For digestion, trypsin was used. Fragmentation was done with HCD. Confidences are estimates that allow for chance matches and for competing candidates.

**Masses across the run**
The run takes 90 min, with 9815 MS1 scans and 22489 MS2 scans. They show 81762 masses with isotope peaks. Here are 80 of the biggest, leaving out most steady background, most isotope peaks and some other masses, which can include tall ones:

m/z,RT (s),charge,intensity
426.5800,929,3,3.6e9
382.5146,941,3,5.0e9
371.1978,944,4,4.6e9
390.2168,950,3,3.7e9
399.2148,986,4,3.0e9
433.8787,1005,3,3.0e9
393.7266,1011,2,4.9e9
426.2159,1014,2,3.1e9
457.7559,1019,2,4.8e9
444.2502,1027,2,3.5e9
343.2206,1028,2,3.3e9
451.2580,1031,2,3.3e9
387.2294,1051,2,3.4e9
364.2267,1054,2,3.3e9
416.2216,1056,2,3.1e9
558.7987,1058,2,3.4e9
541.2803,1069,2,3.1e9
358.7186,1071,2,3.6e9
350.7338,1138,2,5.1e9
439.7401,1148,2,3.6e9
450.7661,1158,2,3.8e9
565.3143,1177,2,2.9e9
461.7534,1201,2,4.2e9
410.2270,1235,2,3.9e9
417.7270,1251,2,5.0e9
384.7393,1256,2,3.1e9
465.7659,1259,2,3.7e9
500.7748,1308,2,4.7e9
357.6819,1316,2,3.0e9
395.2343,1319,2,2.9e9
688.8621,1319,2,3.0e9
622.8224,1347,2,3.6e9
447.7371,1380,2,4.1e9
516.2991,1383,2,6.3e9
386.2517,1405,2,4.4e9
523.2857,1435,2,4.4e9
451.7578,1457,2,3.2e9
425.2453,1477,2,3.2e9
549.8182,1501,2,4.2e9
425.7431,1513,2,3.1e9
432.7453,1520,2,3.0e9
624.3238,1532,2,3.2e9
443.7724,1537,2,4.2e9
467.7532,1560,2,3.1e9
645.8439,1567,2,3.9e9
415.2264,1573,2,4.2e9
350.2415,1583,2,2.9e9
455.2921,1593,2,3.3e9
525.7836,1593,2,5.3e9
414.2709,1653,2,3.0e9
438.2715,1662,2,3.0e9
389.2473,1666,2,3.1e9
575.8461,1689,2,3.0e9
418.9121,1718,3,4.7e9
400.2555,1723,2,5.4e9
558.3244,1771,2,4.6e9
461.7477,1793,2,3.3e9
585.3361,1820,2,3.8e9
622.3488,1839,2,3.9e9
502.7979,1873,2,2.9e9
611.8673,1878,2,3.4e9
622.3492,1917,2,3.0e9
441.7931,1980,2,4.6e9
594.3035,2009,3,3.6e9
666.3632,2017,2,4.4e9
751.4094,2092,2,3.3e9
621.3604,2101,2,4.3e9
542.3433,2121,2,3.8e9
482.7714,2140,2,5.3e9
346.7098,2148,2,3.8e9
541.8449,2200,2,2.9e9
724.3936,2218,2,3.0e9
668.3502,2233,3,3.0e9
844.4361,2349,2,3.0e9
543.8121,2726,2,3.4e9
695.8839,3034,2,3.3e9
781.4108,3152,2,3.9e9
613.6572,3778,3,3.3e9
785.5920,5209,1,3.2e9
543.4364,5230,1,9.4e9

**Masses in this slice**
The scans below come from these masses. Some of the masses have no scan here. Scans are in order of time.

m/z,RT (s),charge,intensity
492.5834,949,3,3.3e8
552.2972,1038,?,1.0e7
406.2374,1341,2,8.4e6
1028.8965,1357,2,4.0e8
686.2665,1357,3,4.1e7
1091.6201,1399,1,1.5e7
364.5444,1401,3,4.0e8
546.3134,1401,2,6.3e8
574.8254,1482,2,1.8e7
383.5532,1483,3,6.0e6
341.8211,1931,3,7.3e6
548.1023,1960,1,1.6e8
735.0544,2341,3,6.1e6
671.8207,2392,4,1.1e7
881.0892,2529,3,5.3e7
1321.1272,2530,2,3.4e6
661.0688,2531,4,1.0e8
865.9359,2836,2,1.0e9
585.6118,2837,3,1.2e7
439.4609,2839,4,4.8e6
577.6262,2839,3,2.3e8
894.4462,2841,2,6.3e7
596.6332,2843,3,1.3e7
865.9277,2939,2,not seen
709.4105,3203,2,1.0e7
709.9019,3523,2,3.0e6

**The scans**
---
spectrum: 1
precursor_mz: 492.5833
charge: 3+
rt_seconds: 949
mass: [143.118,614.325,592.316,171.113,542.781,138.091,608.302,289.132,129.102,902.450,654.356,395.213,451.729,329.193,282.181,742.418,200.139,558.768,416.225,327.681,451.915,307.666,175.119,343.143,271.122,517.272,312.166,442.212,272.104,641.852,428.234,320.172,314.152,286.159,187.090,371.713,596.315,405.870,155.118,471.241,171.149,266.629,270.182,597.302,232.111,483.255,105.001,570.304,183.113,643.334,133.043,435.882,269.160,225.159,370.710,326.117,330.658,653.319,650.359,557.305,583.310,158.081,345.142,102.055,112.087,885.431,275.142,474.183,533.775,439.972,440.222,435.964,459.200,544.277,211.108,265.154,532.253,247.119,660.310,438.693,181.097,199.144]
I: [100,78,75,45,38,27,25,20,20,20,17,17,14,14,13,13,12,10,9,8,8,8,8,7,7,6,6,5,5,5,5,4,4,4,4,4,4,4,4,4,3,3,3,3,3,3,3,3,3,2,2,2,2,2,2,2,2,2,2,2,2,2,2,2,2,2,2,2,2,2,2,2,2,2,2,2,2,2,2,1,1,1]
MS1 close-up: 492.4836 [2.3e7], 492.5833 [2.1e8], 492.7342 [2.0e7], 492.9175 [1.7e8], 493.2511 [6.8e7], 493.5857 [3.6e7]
Leading candidate: unassigned

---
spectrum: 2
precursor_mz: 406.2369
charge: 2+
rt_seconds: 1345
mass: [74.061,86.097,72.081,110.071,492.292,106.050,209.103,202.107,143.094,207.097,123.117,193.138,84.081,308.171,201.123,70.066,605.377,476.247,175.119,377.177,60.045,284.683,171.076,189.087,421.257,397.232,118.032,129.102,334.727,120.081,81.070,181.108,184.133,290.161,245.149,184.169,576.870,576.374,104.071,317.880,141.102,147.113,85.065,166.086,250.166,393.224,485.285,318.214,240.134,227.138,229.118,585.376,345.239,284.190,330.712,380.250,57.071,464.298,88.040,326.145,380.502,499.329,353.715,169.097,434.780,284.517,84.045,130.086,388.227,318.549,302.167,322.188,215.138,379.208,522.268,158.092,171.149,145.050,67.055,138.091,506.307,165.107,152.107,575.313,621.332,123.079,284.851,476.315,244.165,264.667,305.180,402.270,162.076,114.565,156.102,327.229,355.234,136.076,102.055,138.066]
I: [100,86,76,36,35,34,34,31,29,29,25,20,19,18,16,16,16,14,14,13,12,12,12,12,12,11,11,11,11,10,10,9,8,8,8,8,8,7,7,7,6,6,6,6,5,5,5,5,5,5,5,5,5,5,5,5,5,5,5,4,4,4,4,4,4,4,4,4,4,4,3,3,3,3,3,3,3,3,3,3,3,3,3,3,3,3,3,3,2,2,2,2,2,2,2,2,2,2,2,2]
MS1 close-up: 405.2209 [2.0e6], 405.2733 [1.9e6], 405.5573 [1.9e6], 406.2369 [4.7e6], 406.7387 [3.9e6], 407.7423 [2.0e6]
Leading candidate: HAVIALTS (98%)
Ion assignments: S immonium at 60.045, V immonium at 72.081, T immonium at 74.061, L/I immonium at 86.097, y1-H2O at 88.040, y1 at 106.050, H immonium at 110.071, a2 at 181.108, y2-H2O at 189.087, y2 at 207.097, b2 at 209.103, b3-H2O at 290.161, b3 at 308.171, b7++ at 353.715, int. AVIA at 355.234, parent-H2O++ at 397.232, b4 at 421.257, a5 at 464.298, b5 at 492.292, b6 at 605.377

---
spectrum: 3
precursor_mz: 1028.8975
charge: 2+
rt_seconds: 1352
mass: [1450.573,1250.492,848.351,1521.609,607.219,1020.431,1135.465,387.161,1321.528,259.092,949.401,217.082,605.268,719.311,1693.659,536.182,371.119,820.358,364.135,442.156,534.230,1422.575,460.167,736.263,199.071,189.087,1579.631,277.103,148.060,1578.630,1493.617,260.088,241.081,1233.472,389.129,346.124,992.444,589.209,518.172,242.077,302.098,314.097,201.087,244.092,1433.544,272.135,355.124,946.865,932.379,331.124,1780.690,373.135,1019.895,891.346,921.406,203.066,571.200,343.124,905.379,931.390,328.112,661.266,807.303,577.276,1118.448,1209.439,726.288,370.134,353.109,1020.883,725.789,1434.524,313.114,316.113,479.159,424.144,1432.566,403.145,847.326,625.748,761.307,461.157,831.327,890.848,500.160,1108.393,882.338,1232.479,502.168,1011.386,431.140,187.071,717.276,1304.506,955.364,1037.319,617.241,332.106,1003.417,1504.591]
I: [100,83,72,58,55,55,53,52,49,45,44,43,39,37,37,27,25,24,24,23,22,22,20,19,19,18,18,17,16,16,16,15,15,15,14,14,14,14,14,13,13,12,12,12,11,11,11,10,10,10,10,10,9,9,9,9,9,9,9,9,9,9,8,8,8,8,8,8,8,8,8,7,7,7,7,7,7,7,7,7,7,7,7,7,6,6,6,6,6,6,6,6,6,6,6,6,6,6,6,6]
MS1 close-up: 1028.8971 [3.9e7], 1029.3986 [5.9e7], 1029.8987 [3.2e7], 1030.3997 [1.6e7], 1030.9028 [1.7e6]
Leading candidate: RDDFANETADDAEAGDSEE (99%)
Ion assignments: y1 at 148.060, int. AD at 187.071, int. SE-CO at 189.087, int. SE-H2O at 199.071, int. AE at 201.087, int. DS at 203.066, int. SE at 217.082, int. GDS-H2O at 242.077, int. NE at 244.092, y2-H2O at 259.092, int. GDS at 260.088, b2 at 272.135, y2 at 277.103, int. ADD at 302.098, int. DSE-H2O at 314.097, int. DAE at 316.113, int. AGDS at 331.124, int. DSE at 332.106, y3-H2O at 346.124, y3 at 364.135, b3-NH3 at 370.134, int. ADDA at 373.135, b3 at 387.161, int. GDSE at 389.129, int. TADD at 403.145, int. DDAE at 431.140, y4 at 479.159, y5-H2O at 518.172, b4 at 534.230, y5 at 536.182, a5 at 577.276, y6-H2O at 589.209, b5 at 605.268, y6 at 607.219, b11-NH3++ at 617.241, b11++ at 625.748, b12++ at 661.266, b13-NH3++ at 717.276, b6 at 719.311, b13++ at 725.789, b13++ 13C at 726.288, y7 at 736.263, b14++ at 761.307, y8 at 807.303, a7 at 820.358, b7-NH3 at 831.327, b16++ at 847.326, b7 at 848.351, b17-NH3++ at 882.338, b17++ at 890.848, b17++ 13C at 891.346, a8 at 921.406, b8-H2O at 931.390, b8-NH3 at 932.379, b18-NH3++ at 946.865, b8 at 949.401, b18++ at 955.364, a9 at 992.444, b9-NH3 at 1003.417, parent-H2O++ at 1019.895, b9 at 1020.431, y11 at 1108.393, b10-NH3 at 1118.448, b10 at 1135.465, y12 at 1209.439, b11-H2O at 1232.479, b11-NH3 at 1233.472, b11 at 1250.492, b12-NH3 at 1304.506, b12 at 1321.528, a13 at 1422.575, b13-H2O at 1432.566, b13-NH3 at 1433.544, y14-H2O at 1434.524, b13 at 1450.573, a14 at 1493.617, b14-NH3 at 1504.591, b14 at 1521.609, b15 at 1578.630, b15 13C at 1579.631, b16 at 1693.659, b17 at 1780.690

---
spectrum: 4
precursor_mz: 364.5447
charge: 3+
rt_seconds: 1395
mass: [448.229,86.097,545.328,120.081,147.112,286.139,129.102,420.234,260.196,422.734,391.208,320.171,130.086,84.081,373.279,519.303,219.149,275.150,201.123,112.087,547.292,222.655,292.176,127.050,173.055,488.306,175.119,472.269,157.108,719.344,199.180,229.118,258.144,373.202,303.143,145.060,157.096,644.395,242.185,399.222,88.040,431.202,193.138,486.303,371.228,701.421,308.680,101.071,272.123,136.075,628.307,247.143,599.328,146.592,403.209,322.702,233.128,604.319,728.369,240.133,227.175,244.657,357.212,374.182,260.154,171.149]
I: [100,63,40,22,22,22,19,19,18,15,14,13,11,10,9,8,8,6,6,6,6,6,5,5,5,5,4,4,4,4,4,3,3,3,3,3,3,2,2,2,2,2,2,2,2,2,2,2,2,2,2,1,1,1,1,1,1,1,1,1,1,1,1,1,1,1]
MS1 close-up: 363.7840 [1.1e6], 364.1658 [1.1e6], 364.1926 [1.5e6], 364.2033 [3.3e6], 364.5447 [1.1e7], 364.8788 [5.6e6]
Leading candidate: RYAGVGDIIK (99%)
Ion assignments: K-NH3 immonium at 84.081, L/I immonium at 86.097, D immonium at 88.040, R-NH3 immonium at 112.087, y1-H2O at 129.102, y1-NH3 at 130.086, Y immonium at 136.075, int. GD-CO at 145.060, y1 at 147.112, int. GV at 157.096, int. GD at 173.055, int. II-CO at 199.180, int. DI-CO at 201.123, int. II at 227.175, int. DI at 229.118, y2-H2O at 242.185, y4++ at 244.657, y2 at 260.196, int. VGD at 272.123, int. GDI at 286.139, a2 at 292.176, b2-NH3 at 303.143, b2 at 320.171, y6++ at 322.702, y3 at 373.279, b3-NH3 at 374.182, b3 at 391.208, int. GDII at 399.222, a4 at 420.234, b4-NH3 at 431.202, b4 at 448.229, y4 at 488.306, a5 at 519.303, y5 at 545.328, b5 at 547.292, b6 at 604.319, y6 at 644.395, y7 at 701.421, b7 at 719.344

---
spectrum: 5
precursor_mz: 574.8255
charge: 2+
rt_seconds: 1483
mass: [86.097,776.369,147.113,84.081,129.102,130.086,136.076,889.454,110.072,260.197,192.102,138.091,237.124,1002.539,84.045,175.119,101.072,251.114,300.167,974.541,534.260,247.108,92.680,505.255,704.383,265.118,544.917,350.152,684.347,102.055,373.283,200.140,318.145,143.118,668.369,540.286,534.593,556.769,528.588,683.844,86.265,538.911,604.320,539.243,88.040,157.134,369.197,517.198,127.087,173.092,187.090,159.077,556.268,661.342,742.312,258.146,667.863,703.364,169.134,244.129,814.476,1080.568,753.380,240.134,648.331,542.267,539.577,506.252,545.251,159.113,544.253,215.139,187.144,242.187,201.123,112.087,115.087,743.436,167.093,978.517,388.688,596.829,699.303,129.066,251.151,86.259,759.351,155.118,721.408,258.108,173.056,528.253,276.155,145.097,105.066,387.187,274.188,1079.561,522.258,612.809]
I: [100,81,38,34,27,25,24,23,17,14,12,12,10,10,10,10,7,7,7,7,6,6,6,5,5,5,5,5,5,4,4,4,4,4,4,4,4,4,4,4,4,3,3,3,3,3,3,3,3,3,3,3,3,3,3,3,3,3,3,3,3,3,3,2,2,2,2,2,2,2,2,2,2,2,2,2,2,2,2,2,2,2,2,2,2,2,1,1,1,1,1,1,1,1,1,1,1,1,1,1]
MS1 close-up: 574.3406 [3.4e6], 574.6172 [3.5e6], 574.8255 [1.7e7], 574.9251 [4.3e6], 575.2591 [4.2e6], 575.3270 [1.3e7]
Leading candidate: (+57.02)-RYAGVGDIIK (45%) / something unlisted (55%)
Ion assignments: K-NH3 immonium at 84.081, L/I immonium at 86.097, D immonium at 88.040, int. AG-CO at 101.072, R-NH3 immonium at 112.087, int. AG at 129.066, y1-H2O at 129.102, y1-NH3 at 130.086, Y immonium at 136.076, y1 at 147.113, int. GD at 173.056, y2-H2O at 242.187, y2 at 260.197, y3 at 373.283, b7++ at 388.688, b4 at 505.255, b5 at 604.320, b6 at 661.342, b7 at 776.369, b8 at 889.454, a9 at 974.541, b9 at 1002.539

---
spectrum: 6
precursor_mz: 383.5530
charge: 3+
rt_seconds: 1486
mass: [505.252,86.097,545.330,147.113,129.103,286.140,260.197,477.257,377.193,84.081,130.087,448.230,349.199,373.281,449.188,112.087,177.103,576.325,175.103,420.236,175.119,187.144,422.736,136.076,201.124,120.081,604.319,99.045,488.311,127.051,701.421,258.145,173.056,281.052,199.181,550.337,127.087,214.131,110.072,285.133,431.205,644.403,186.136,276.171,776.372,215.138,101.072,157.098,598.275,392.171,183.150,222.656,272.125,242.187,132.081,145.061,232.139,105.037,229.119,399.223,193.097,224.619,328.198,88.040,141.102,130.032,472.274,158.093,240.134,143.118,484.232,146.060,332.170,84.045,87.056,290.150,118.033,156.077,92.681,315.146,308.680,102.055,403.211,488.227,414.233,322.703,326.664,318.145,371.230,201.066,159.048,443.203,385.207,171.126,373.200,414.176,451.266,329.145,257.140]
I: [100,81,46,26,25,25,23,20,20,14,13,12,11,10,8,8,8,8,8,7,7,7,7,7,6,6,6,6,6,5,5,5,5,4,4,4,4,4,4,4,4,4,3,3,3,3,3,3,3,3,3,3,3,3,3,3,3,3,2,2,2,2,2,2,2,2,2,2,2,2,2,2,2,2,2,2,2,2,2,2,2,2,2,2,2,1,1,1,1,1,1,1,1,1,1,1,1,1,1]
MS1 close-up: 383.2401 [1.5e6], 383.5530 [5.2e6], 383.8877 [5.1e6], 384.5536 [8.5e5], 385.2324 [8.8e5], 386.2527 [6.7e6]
Relative to scan 4, the neutral mass is about 57.02 Da heavier. The peaks in common include scan 4's y1, y2, y3, y4, y5, y6, y6++ and y7. Moved by the same mass: scan 4's b2 to 377.193, b3 to 448.230, b4 to 505.252, b5 to 604.319, b7 to 776.372.
Leading candidate: (+57.02)-RYAGVGDIIK (90%)
Ion assignments: K-NH3 immonium at 84.081, L/I immonium at 86.097, D immonium at 88.040, R-NH3 immonium at 112.087, y1-H2O at 129.103, y1-NH3 at 130.087, Y immonium at 136.076, int. GD-CO at 145.061, y1 at 147.113, int. GV at 157.098, int. GD at 173.056, a1 at 186.136, y3++ at 187.144, int. DI-CO at 201.124, b1 at 214.131, b3++ at 224.619, int. DI at 229.119, y2-H2O at 242.187, y2 at 260.197, int. VGD at 272.125, int. GDI at 286.140, y6++ at 322.703, int. GVGD at 329.145, a2 at 349.199, y3 at 373.281, b2 at 377.193, int. VGDI at 385.207, int. GDII at 399.223, a3 at 420.236, b3-NH3 at 431.205, b3 at 448.230, a4 at 477.257, b4-NH3 at 488.227, y4 at 488.311, b4 at 505.252, y5 at 545.330, a5 at 576.325, b5 at 604.319, y6 at 644.403, y7 at 701.421, b7 at 776.372

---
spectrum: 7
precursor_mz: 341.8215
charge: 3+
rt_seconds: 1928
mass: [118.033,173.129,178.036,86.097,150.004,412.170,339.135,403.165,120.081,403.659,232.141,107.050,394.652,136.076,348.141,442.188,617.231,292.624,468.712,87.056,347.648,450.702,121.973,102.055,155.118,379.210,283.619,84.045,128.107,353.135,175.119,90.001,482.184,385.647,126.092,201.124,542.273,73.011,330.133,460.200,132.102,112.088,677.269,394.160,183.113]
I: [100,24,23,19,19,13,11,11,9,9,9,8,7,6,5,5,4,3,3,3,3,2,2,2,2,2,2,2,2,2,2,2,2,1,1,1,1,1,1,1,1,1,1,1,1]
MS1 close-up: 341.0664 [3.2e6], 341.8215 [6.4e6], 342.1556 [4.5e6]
Leading candidate: SLEQYFGR, carrying an aluminium ion in place of three protons (+23.958 Da) at an undetermined site (90%)
Ion assignments: Q-NH3 immonium at 84.045, L/I immonium at 86.097, R-NH3 immonium at 112.088, F immonium at 120.081, Y immonium at 136.076, a2 at 173.129, y1 at 175.119, b2-H2O at 183.113, b2 at 201.124, y2 at 232.141, y3 at 379.210, y6-H2O++ at 403.165, y6-NH3++ at 403.659, y6++ at 412.170, y7-NH3++ at 460.200, y7++ at 468.712, b4 at 482.184, y4 at 542.273

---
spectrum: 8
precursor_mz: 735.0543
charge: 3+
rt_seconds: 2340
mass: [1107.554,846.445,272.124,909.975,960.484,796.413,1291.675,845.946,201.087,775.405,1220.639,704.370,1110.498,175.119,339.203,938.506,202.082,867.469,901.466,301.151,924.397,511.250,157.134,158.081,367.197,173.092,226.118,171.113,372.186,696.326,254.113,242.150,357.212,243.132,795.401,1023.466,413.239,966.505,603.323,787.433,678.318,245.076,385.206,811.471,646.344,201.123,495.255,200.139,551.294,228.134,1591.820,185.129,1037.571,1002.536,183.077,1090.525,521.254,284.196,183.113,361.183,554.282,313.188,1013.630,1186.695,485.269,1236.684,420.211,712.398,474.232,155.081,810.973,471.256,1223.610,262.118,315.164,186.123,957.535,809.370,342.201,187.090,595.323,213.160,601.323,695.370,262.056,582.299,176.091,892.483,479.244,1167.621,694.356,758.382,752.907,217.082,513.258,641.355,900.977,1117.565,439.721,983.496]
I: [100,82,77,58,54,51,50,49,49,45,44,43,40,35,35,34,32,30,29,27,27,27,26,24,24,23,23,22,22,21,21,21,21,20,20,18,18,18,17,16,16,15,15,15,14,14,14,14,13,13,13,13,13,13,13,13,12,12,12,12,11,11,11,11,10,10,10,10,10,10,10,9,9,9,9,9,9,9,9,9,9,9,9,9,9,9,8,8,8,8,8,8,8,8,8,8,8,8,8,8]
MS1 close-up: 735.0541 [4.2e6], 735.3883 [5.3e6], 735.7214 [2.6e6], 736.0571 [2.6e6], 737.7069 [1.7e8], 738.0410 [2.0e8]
Leading candidate: EAAIQVSNVAIFNAATGK(+57.02)ADR (70%) / something unlisted (30%)
Ion assignments: int. AI-CO at 157.134, int. VA at 171.113, a2 at 173.092, y1 at 175.119, b2-H2O at 183.077, int. AI at 185.129, int. QV-CO at 200.139, b2 at 201.087, int. SN at 202.082, int. QV at 228.134, int. IQ at 242.150, b3-H2O at 254.113, int. FN at 262.118, b3 at 272.124, int. VAI at 284.196, int. VSN at 301.151, int. AIQ at 313.188, int. QVS at 315.164, a4 at 357.212, y3 at 361.183, b4-H2O at 367.197, int. K(+57.02)AD at 372.186, b4 at 385.206, b5-H2O at 495.255, y10++ at 554.282, y5 at 603.323, y12++ at 646.344, y6 at 704.370, y7-NH3 at 758.382, y7 at 775.405, b8-H2O at 795.401, y15++ at 796.413, y16++ at 845.946, y8 at 846.445, y17-H2O++ at 900.977, y17-NH3++ at 901.466, y17++ at 909.975, y9 at 960.484, y10-NH3 at 1090.525, y10 at 1107.554, y11 at 1220.639, y12 at 1291.675, y15 at 1591.820

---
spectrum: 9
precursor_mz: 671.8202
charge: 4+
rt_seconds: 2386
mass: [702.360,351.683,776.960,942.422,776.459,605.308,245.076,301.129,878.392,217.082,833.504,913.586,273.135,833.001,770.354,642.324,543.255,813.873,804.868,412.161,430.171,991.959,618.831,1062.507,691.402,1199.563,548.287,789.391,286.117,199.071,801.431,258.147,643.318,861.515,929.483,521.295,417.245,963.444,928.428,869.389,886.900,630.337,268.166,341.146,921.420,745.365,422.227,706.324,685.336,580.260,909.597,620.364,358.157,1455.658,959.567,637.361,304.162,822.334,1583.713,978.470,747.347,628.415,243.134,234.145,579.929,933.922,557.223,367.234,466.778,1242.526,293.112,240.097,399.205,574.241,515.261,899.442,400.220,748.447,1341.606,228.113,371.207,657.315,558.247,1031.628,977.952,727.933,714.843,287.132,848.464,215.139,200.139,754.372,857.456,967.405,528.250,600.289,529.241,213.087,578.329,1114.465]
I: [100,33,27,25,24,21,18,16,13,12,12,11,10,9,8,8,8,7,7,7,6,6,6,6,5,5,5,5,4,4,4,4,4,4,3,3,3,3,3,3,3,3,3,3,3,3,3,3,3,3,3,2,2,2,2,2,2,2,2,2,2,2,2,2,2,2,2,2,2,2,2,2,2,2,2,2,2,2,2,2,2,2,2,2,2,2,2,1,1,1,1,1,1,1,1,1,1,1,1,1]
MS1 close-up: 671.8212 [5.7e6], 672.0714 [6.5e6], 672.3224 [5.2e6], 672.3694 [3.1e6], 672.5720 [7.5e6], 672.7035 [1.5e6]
Leading candidate: none found

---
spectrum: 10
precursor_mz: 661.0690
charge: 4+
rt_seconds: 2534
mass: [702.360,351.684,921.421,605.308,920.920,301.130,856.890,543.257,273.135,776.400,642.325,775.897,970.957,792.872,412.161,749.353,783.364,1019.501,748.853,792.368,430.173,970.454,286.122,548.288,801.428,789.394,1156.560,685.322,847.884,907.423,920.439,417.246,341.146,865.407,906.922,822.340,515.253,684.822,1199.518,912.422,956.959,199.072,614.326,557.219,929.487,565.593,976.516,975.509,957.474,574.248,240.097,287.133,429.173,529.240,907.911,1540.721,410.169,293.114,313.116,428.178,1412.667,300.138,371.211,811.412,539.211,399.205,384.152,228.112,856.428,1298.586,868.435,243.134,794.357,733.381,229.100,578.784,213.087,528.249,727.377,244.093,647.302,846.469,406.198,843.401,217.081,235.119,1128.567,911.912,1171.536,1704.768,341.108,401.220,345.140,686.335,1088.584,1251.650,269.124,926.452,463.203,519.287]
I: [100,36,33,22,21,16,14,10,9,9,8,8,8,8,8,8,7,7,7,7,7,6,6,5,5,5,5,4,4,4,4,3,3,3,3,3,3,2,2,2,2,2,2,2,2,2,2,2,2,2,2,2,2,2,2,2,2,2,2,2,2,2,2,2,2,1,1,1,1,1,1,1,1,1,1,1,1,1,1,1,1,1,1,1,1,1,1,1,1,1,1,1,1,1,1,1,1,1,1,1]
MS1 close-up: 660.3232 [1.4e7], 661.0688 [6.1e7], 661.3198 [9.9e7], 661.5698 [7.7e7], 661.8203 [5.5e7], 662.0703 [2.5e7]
Leading candidate: HYEIVFMVHPDQSEQVPGMIER (99%)
Ion assignments: int. SE-H2O at 199.072, int. PD at 213.087, int. SE at 217.081, int. HP at 235.119, int. EI at 243.134, int. DQ at 244.093, a2 at 273.135, int. PGM at 286.122, y2-NH3 at 287.133, int. YE at 293.114, b2 at 301.130, int. PDQ at 341.146, int. QSE at 345.140, y6++ at 351.684, int. PGMI at 399.205, y7++ at 401.220, int. YEI at 406.198, b3-H2O at 412.161, y3 at 417.246, int. PDQS at 428.178, b3 at 430.173, int. PGMIE at 528.249, b4 at 543.257, y4 at 548.288, int. PDQSE at 557.219, b9++ at 578.784, y5 at 605.308, a5 at 614.326, b5 at 642.325, b16+++ at 647.302, b11++ at 684.822, y6 at 702.360, b12++ at 748.853, b12++ 13C at 749.353, b13-H2O++ at 783.364, b6 at 789.394, b13++ at 792.368, b13++ 13C at 792.872, y7 at 801.428, b14-H2O++ at 847.884, b14++ at 856.890, b15-H2O++ at 911.912, b7 at 920.439, b15++ at 920.920, b15++ 13C at 921.421, y8 at 929.487, b16++ at 970.454, b16++ 13C at 970.957, b8 at 1019.501, a9 at 1128.567, b9 at 1156.560

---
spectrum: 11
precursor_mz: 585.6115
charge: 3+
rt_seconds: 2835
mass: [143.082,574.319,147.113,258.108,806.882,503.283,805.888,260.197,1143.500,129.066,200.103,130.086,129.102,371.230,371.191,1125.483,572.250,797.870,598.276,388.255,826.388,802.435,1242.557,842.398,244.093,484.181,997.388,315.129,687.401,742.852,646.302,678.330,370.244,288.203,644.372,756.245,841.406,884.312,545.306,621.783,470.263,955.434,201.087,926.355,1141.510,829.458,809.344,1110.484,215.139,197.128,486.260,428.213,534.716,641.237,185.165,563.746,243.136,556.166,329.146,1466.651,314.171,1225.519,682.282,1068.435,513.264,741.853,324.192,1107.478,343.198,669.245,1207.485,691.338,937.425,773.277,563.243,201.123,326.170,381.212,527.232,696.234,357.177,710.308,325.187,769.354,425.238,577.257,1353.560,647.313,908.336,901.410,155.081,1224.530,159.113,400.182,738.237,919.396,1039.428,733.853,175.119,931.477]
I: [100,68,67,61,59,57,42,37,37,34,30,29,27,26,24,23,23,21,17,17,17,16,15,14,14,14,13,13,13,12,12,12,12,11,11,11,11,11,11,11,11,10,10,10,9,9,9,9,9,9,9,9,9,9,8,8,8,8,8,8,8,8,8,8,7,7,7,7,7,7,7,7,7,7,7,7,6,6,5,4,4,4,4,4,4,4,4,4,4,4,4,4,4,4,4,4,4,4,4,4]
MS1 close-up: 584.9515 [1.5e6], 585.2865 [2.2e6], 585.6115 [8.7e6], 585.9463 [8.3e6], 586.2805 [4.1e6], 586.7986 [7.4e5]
Leading candidate: AAGAELVGMEDLADQIK plus an aluminium ion in place of three protons (+23.958 Da), site not determined (90%)
Ion assignments: int. AG at 129.066, y1-H2O at 129.102, y1-NH3 at 130.086, b2 at 143.082, y1 at 147.113, b3 at 200.103, int. AE at 201.087, y4-H2O++ at 243.136, int. DQ at 244.093, int. GAE at 258.108, y2 at 260.197, int. AEL at 314.171, int. ADQ at 315.129, int. AGAE at 329.146, int. DQI at 357.177, y3-H2O at 370.244, int. GAEL at 371.191, y3-NH3 at 371.230, y3 at 388.255, b5 at 400.182, int. LADQ at 428.213, y4-NH3 at 486.260, y4 at 503.283, b6 at 513.264, y10-H2O++ at 563.243, y10-H2O++ 13C at 563.746, y10++ at 572.250, y5 at 574.319, y11++ at 621.783, y12++ at 678.330, y6 at 687.401, y13++ at 742.852, y14-H2O++ at 769.354, y15-H2O++ at 797.870, y15++ at 806.882, y7 at 826.388, y16++ at 842.398, y8-H2O at 937.425, y8 at 955.434, b11 at 1068.435, y10-H2O at 1125.483, y10 at 1143.500, y11 at 1242.557

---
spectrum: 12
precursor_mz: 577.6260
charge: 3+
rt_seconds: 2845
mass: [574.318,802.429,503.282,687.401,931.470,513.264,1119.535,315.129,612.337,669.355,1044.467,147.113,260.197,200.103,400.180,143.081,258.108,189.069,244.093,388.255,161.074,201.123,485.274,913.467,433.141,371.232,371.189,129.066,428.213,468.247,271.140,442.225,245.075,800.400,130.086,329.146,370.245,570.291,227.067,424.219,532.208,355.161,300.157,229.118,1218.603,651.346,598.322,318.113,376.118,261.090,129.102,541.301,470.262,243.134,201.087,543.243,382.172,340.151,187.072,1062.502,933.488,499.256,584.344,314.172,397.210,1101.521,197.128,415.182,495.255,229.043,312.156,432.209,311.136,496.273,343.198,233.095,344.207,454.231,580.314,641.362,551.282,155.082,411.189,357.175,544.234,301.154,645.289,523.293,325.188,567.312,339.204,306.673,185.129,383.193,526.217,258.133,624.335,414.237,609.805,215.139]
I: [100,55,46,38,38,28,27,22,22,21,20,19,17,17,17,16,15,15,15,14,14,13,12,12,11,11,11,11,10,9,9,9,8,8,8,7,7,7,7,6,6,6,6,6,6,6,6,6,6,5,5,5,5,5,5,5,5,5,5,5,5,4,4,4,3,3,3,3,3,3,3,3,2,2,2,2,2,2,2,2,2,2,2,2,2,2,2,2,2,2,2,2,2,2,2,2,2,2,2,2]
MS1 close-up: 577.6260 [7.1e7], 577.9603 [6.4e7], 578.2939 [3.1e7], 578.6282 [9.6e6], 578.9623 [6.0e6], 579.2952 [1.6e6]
Relative to scan 11, the neutral mass is about 23.96 Da lighter. The peaks in common include scan 11's b5, b6, y1, y2, y3, y4, y5 and y6. Moved by the same mass: scan 11's b11 to 1044.467, y7 to 802.429, y8 to 931.470, y10 to 1119.535, y11 to 1218.603.
Leading candidate: AAGAELVGMEDLADQIK (99%)
Ion assignments: int. AG at 129.066, y1-H2O at 129.102, y1-NH3 at 130.086, b2 at 143.081, y1 at 147.113, int. GM-CO at 161.074, int. LA at 185.129, int. AD at 187.072, int. GM at 189.069, b3 at 200.103, int. AE at 201.087, int. DL-CO at 201.123, int. EL-CO at 215.139, int. ED-H2O at 227.067, int. DL at 229.118, int. ME-CO at 233.095, int. EL at 243.134, int. DQ at 244.093, int. ED at 245.075, int. GAE at 258.108, y2 at 260.197, int. ME at 261.090, b4 at 271.140, int. DLA at 300.157, int. AEL at 314.172, int. ADQ at 315.129, int. GME at 318.113, int. AGAE at 329.146, y6++ at 344.207, int. DQI at 357.175, y3-H2O at 370.245, y3-NH3 at 371.232, int. MED at 376.118, b5-H2O at 382.172, y3 at 388.255, b5 at 400.180, int. DLAD at 415.182, int. LADQ at 428.213, int. GMED at 433.141, y4-H2O at 485.274, b6-H2O at 495.255, y4 at 503.282, b6 at 513.264, y5 at 574.318, a7 at 584.344, y11++ at 609.805, b7 at 612.337, a8 at 641.362, b8-H2O at 651.346, b8 at 669.355, y6 at 687.401, b9 at 800.400, y7 at 802.429, y8-H2O at 913.467, y8 at 931.470, b11 at 1044.467, y9 at 1062.502, y10-H2O at 1101.521, y10 at 1119.535, y11 at 1218.603

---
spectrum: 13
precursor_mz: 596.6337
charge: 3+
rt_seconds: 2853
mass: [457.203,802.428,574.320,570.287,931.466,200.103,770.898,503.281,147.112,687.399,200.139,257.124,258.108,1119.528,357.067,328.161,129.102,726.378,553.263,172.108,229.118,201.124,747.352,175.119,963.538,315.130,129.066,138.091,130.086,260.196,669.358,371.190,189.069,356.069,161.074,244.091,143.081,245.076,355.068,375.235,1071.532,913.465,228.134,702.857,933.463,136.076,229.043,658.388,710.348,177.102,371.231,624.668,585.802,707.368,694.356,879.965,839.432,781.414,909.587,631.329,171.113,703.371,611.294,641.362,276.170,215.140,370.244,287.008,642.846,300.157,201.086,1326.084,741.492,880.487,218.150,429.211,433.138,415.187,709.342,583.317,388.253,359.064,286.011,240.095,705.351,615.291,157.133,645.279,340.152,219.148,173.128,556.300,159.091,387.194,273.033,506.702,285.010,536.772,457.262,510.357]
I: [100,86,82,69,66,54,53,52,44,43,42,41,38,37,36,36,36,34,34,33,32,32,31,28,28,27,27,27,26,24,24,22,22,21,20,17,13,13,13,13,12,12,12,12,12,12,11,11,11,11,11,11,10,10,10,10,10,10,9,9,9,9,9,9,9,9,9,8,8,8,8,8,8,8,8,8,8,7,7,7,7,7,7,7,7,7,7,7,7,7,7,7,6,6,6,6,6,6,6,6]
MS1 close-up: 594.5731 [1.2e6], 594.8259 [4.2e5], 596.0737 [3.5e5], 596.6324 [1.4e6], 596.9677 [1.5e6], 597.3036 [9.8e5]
Relative to scan 12, the neutral mass is about 57.02 Da heavier. Shared peaks include that scan's y2, y3, y4, y5, y6, y7, y8 and y10. Shifted by that mass: scan 12's b2 to 200.103, b3 to 257.124, b4 to 328.161, b5 to 457.203, b6 to 570.287.
Leading candidate: (+57.02)-AAGAELVGMEDLADQIK (85%) / something unlisted (15%)
Ion assignments: b1 at 129.066, y1-H2O at 129.102, y1-NH3 at 130.086, y1 at 147.112, int. GM-CO at 161.074, a2 at 172.108, int. GM at 189.069, b2 at 200.103, int. AE at 201.086, int. DL-CO at 201.124, int. DL at 229.118, int. GAE-H2O at 240.095, int. DQ at 244.091, int. ED at 245.076, b3 at 257.124, int. GAE at 258.108, y2 at 260.196, int. DLA at 300.157, int. ADQ at 315.130, b4 at 328.161, y3-H2O at 370.244, int. GAEL at 371.190, y3-NH3 at 371.231, y3 at 388.253, a5 at 429.211, int. GMED at 433.138, b5 at 457.203, y4 at 503.281, b6 at 570.287, y5 at 574.320, a7 at 641.362, b7 at 669.358, y6 at 687.399, b8 at 726.378, y7 at 802.428, y8-H2O at 913.465, y8 at 931.466, y10 at 1119.528

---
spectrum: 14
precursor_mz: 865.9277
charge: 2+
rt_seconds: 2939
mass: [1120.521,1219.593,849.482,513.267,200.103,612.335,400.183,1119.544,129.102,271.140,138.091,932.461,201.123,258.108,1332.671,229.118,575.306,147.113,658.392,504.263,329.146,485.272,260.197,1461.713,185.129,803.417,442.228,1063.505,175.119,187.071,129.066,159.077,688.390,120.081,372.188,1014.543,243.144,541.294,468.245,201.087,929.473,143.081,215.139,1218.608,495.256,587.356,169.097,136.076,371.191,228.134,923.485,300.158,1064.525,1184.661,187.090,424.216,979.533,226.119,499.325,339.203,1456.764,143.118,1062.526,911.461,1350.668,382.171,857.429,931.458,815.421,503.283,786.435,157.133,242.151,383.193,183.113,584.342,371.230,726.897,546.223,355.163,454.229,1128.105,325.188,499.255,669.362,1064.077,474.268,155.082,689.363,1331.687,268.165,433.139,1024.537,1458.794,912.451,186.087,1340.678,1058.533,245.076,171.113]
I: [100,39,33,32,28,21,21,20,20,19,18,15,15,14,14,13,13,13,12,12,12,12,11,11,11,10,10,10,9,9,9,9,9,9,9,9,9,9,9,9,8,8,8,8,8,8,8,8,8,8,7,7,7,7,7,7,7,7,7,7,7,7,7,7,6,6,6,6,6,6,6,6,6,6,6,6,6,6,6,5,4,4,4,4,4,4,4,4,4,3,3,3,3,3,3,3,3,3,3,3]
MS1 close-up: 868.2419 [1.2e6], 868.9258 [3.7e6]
Same neutral mass as scan 12, at another charge, but 2 min later. Recurring here: that scan's b6, b7, b8, y1, y2, y4, y10 and y11.
Leading candidate: AAGAELVGMEDLADQIK (90%)
Ion assignments: y1-H2O at 129.102, b2 at 143.081, y1 at 147.113, b3 at 200.103, a4 at 243.144, int. GAE at 258.108, y2 at 260.197, b4 at 271.140, int. AGAE at 329.146, int. GAEL at 371.191, y3-NH3 at 371.230, a5 at 372.188, b5-H2O at 382.171, b5 at 400.183, int. GMED at 433.139, y4-H2O at 485.272, b6-H2O at 495.256, y4 at 503.283, b6 at 513.267, a7 at 584.342, b7 at 612.335, b8 at 669.362, parent-NH3++ at 857.429, y10 at 1119.544, y11 at 1218.608, y12 at 1331.687

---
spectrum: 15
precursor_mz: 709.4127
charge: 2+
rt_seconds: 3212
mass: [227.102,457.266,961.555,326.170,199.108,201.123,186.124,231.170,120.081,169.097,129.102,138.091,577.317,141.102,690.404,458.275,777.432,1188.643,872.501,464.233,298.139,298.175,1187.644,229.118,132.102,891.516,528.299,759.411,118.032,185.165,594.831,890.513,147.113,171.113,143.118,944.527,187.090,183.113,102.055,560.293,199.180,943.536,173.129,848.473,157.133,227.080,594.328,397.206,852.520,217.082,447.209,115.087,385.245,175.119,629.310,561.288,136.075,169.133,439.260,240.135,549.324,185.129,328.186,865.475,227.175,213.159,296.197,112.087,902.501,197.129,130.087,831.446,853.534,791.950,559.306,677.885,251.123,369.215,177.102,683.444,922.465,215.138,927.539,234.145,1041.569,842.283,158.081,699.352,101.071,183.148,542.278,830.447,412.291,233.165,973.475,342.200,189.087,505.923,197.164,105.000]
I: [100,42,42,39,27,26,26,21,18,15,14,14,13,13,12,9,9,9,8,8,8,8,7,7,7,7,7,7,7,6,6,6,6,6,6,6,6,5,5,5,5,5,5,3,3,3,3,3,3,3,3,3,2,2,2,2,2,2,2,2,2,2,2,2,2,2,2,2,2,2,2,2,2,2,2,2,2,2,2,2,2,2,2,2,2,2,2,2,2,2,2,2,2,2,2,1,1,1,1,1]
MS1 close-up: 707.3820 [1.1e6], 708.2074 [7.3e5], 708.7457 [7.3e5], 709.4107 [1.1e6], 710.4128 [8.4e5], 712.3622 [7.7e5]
Leading candidate: (+57.02)-FMKIISLAPEVL (50%) / FMK(+57.02)IISLAPEVL (20%) / FM(+57.02)KIISLAPEVL (5%) / something unlisted (25%)
Ion assignments for the leading candidate: E immonium at 102.055, F immonium at 120.081, y1 at 132.102, a1 at 177.102, y2-H2O at 213.159, y2 at 231.170, int. APE at 298.139, int. PEV at 326.170, y3-H2O at 342.200, int. SLAP at 369.215, int. ISLA at 385.245, int. APEV at 397.206, b3-NH3 at 447.209, y4 at 457.266, b3 at 464.233, y5 at 528.299, a4 at 549.324, b4-H2O at 559.306, b4-NH3 at 560.293, b4 at 577.317, b10++ at 594.328, b5 at 690.404, b6 at 777.432, b7-H2O at 872.501, b7 at 890.513, b7 13C at 891.516, b8-H2O at 943.536, b8-NH3 at 944.527, b8 at 961.555, b10 at 1187.644, b10 13C at 1188.643

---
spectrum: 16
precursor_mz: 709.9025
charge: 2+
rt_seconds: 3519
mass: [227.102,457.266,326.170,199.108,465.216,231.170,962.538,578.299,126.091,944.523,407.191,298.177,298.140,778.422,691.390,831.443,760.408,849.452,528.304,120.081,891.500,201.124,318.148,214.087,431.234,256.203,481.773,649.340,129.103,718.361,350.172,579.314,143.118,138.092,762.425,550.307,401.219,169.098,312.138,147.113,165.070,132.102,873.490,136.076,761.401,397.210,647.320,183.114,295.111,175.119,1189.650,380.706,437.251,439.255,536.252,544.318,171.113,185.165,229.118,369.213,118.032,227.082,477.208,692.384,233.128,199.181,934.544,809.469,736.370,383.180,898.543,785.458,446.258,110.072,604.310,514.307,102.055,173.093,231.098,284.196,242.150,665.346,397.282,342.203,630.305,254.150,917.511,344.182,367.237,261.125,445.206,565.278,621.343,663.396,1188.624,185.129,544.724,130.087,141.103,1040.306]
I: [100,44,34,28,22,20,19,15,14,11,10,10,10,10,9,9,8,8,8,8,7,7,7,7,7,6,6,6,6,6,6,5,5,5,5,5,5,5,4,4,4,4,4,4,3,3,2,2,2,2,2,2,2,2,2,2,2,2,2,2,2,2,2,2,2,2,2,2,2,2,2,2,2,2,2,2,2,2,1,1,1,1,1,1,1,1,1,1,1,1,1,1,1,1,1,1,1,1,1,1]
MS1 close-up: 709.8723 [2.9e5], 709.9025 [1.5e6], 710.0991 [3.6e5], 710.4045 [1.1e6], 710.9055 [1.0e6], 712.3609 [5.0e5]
Leading candidate: FM(+15.99)K(+42.01)IISLAPEVL (90%)
Ion assignments: E immonium at 102.055, F immonium at 120.081, K(ac)-NH3 immonium at 126.091, y1 at 132.102, K(ac) immonium at 143.118, y2 at 231.170, b2 at 295.111, int. APE at 298.140, int. PEV at 326.170, y3-H2O at 342.203, int. SLAP at 369.213, b6-H2O++ at 380.706, int. APEV at 397.210, int. K(+42.01)II at 397.282, b3-CH4SO at 401.219, int. M(+15.99)K(+42.01)I at 431.234, b7-H2O++ at 437.251, y4-H2O at 439.255, b7++ at 446.258, y4 at 457.266, b3 at 465.216, b8++ at 481.773, y5 at 528.304, int. M(+15.99)K(+42.01)II at 544.318, a4 at 550.307, b4 at 578.299, b5 at 691.390, b6-H2O at 760.408, b6 at 778.422, b7-H2O at 873.490, b7 at 891.500, b8-CH4SO at 898.543, a8 at 934.544, b8-H2O at 944.523, b8 at 962.538, b10 at 1188.624

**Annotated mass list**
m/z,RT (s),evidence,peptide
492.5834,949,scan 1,unknown
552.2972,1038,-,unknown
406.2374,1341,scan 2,HAVIALTS
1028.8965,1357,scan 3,RDDFANETADDAEAGDSEE
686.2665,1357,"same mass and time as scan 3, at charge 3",RDDFANETADDAEAGDSEE
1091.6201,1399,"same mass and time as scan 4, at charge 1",RYAGVGDIIK
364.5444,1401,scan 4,RYAGVGDIIK
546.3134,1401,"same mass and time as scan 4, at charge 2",RYAGVGDIIK
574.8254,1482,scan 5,(+57.02)-RYAGVGDIIK (only a guess)
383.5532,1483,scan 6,(+57.02)-RYAGVGDIIK
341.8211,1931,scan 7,"SLEQYFGR plus an aluminium ion in place of three protons (+23.958 Da), site not determined"
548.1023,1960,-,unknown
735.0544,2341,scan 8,EAAIQVSNVAIFNAATGK(+57.02)ADR (uncertain)
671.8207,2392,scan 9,unknown
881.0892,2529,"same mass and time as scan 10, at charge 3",HYEIVFMVHPDQSEQVPGMIER
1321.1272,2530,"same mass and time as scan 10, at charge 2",HYEIVFMVHPDQSEQVPGMIER
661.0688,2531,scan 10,HYEIVFMVHPDQSEQVPGMIER
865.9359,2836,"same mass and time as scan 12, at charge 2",AAGAELVGMEDLADQIK
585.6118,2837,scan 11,AAGAELVGMEDLADQIK with an aluminium ion in place of three protons (+23.958 Da); the site is not settled
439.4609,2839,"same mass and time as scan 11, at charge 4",AAGAELVGMEDLADQIK + an aluminium ion in place of three protons (+23.958 Da) (site open)
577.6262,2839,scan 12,AAGAELVGMEDLADQIK
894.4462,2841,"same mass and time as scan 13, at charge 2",(+57.02)-AAGAELVGMEDLADQIK
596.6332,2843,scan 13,(+57.02)-AAGAELVGMEDLADQIK
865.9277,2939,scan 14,AAGAELVGMEDLADQIK
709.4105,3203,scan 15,(+57.02)-FMKIISLAPEVL (uncertain)
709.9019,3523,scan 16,FM(+15.99)K(+42.01)IISLAPEVL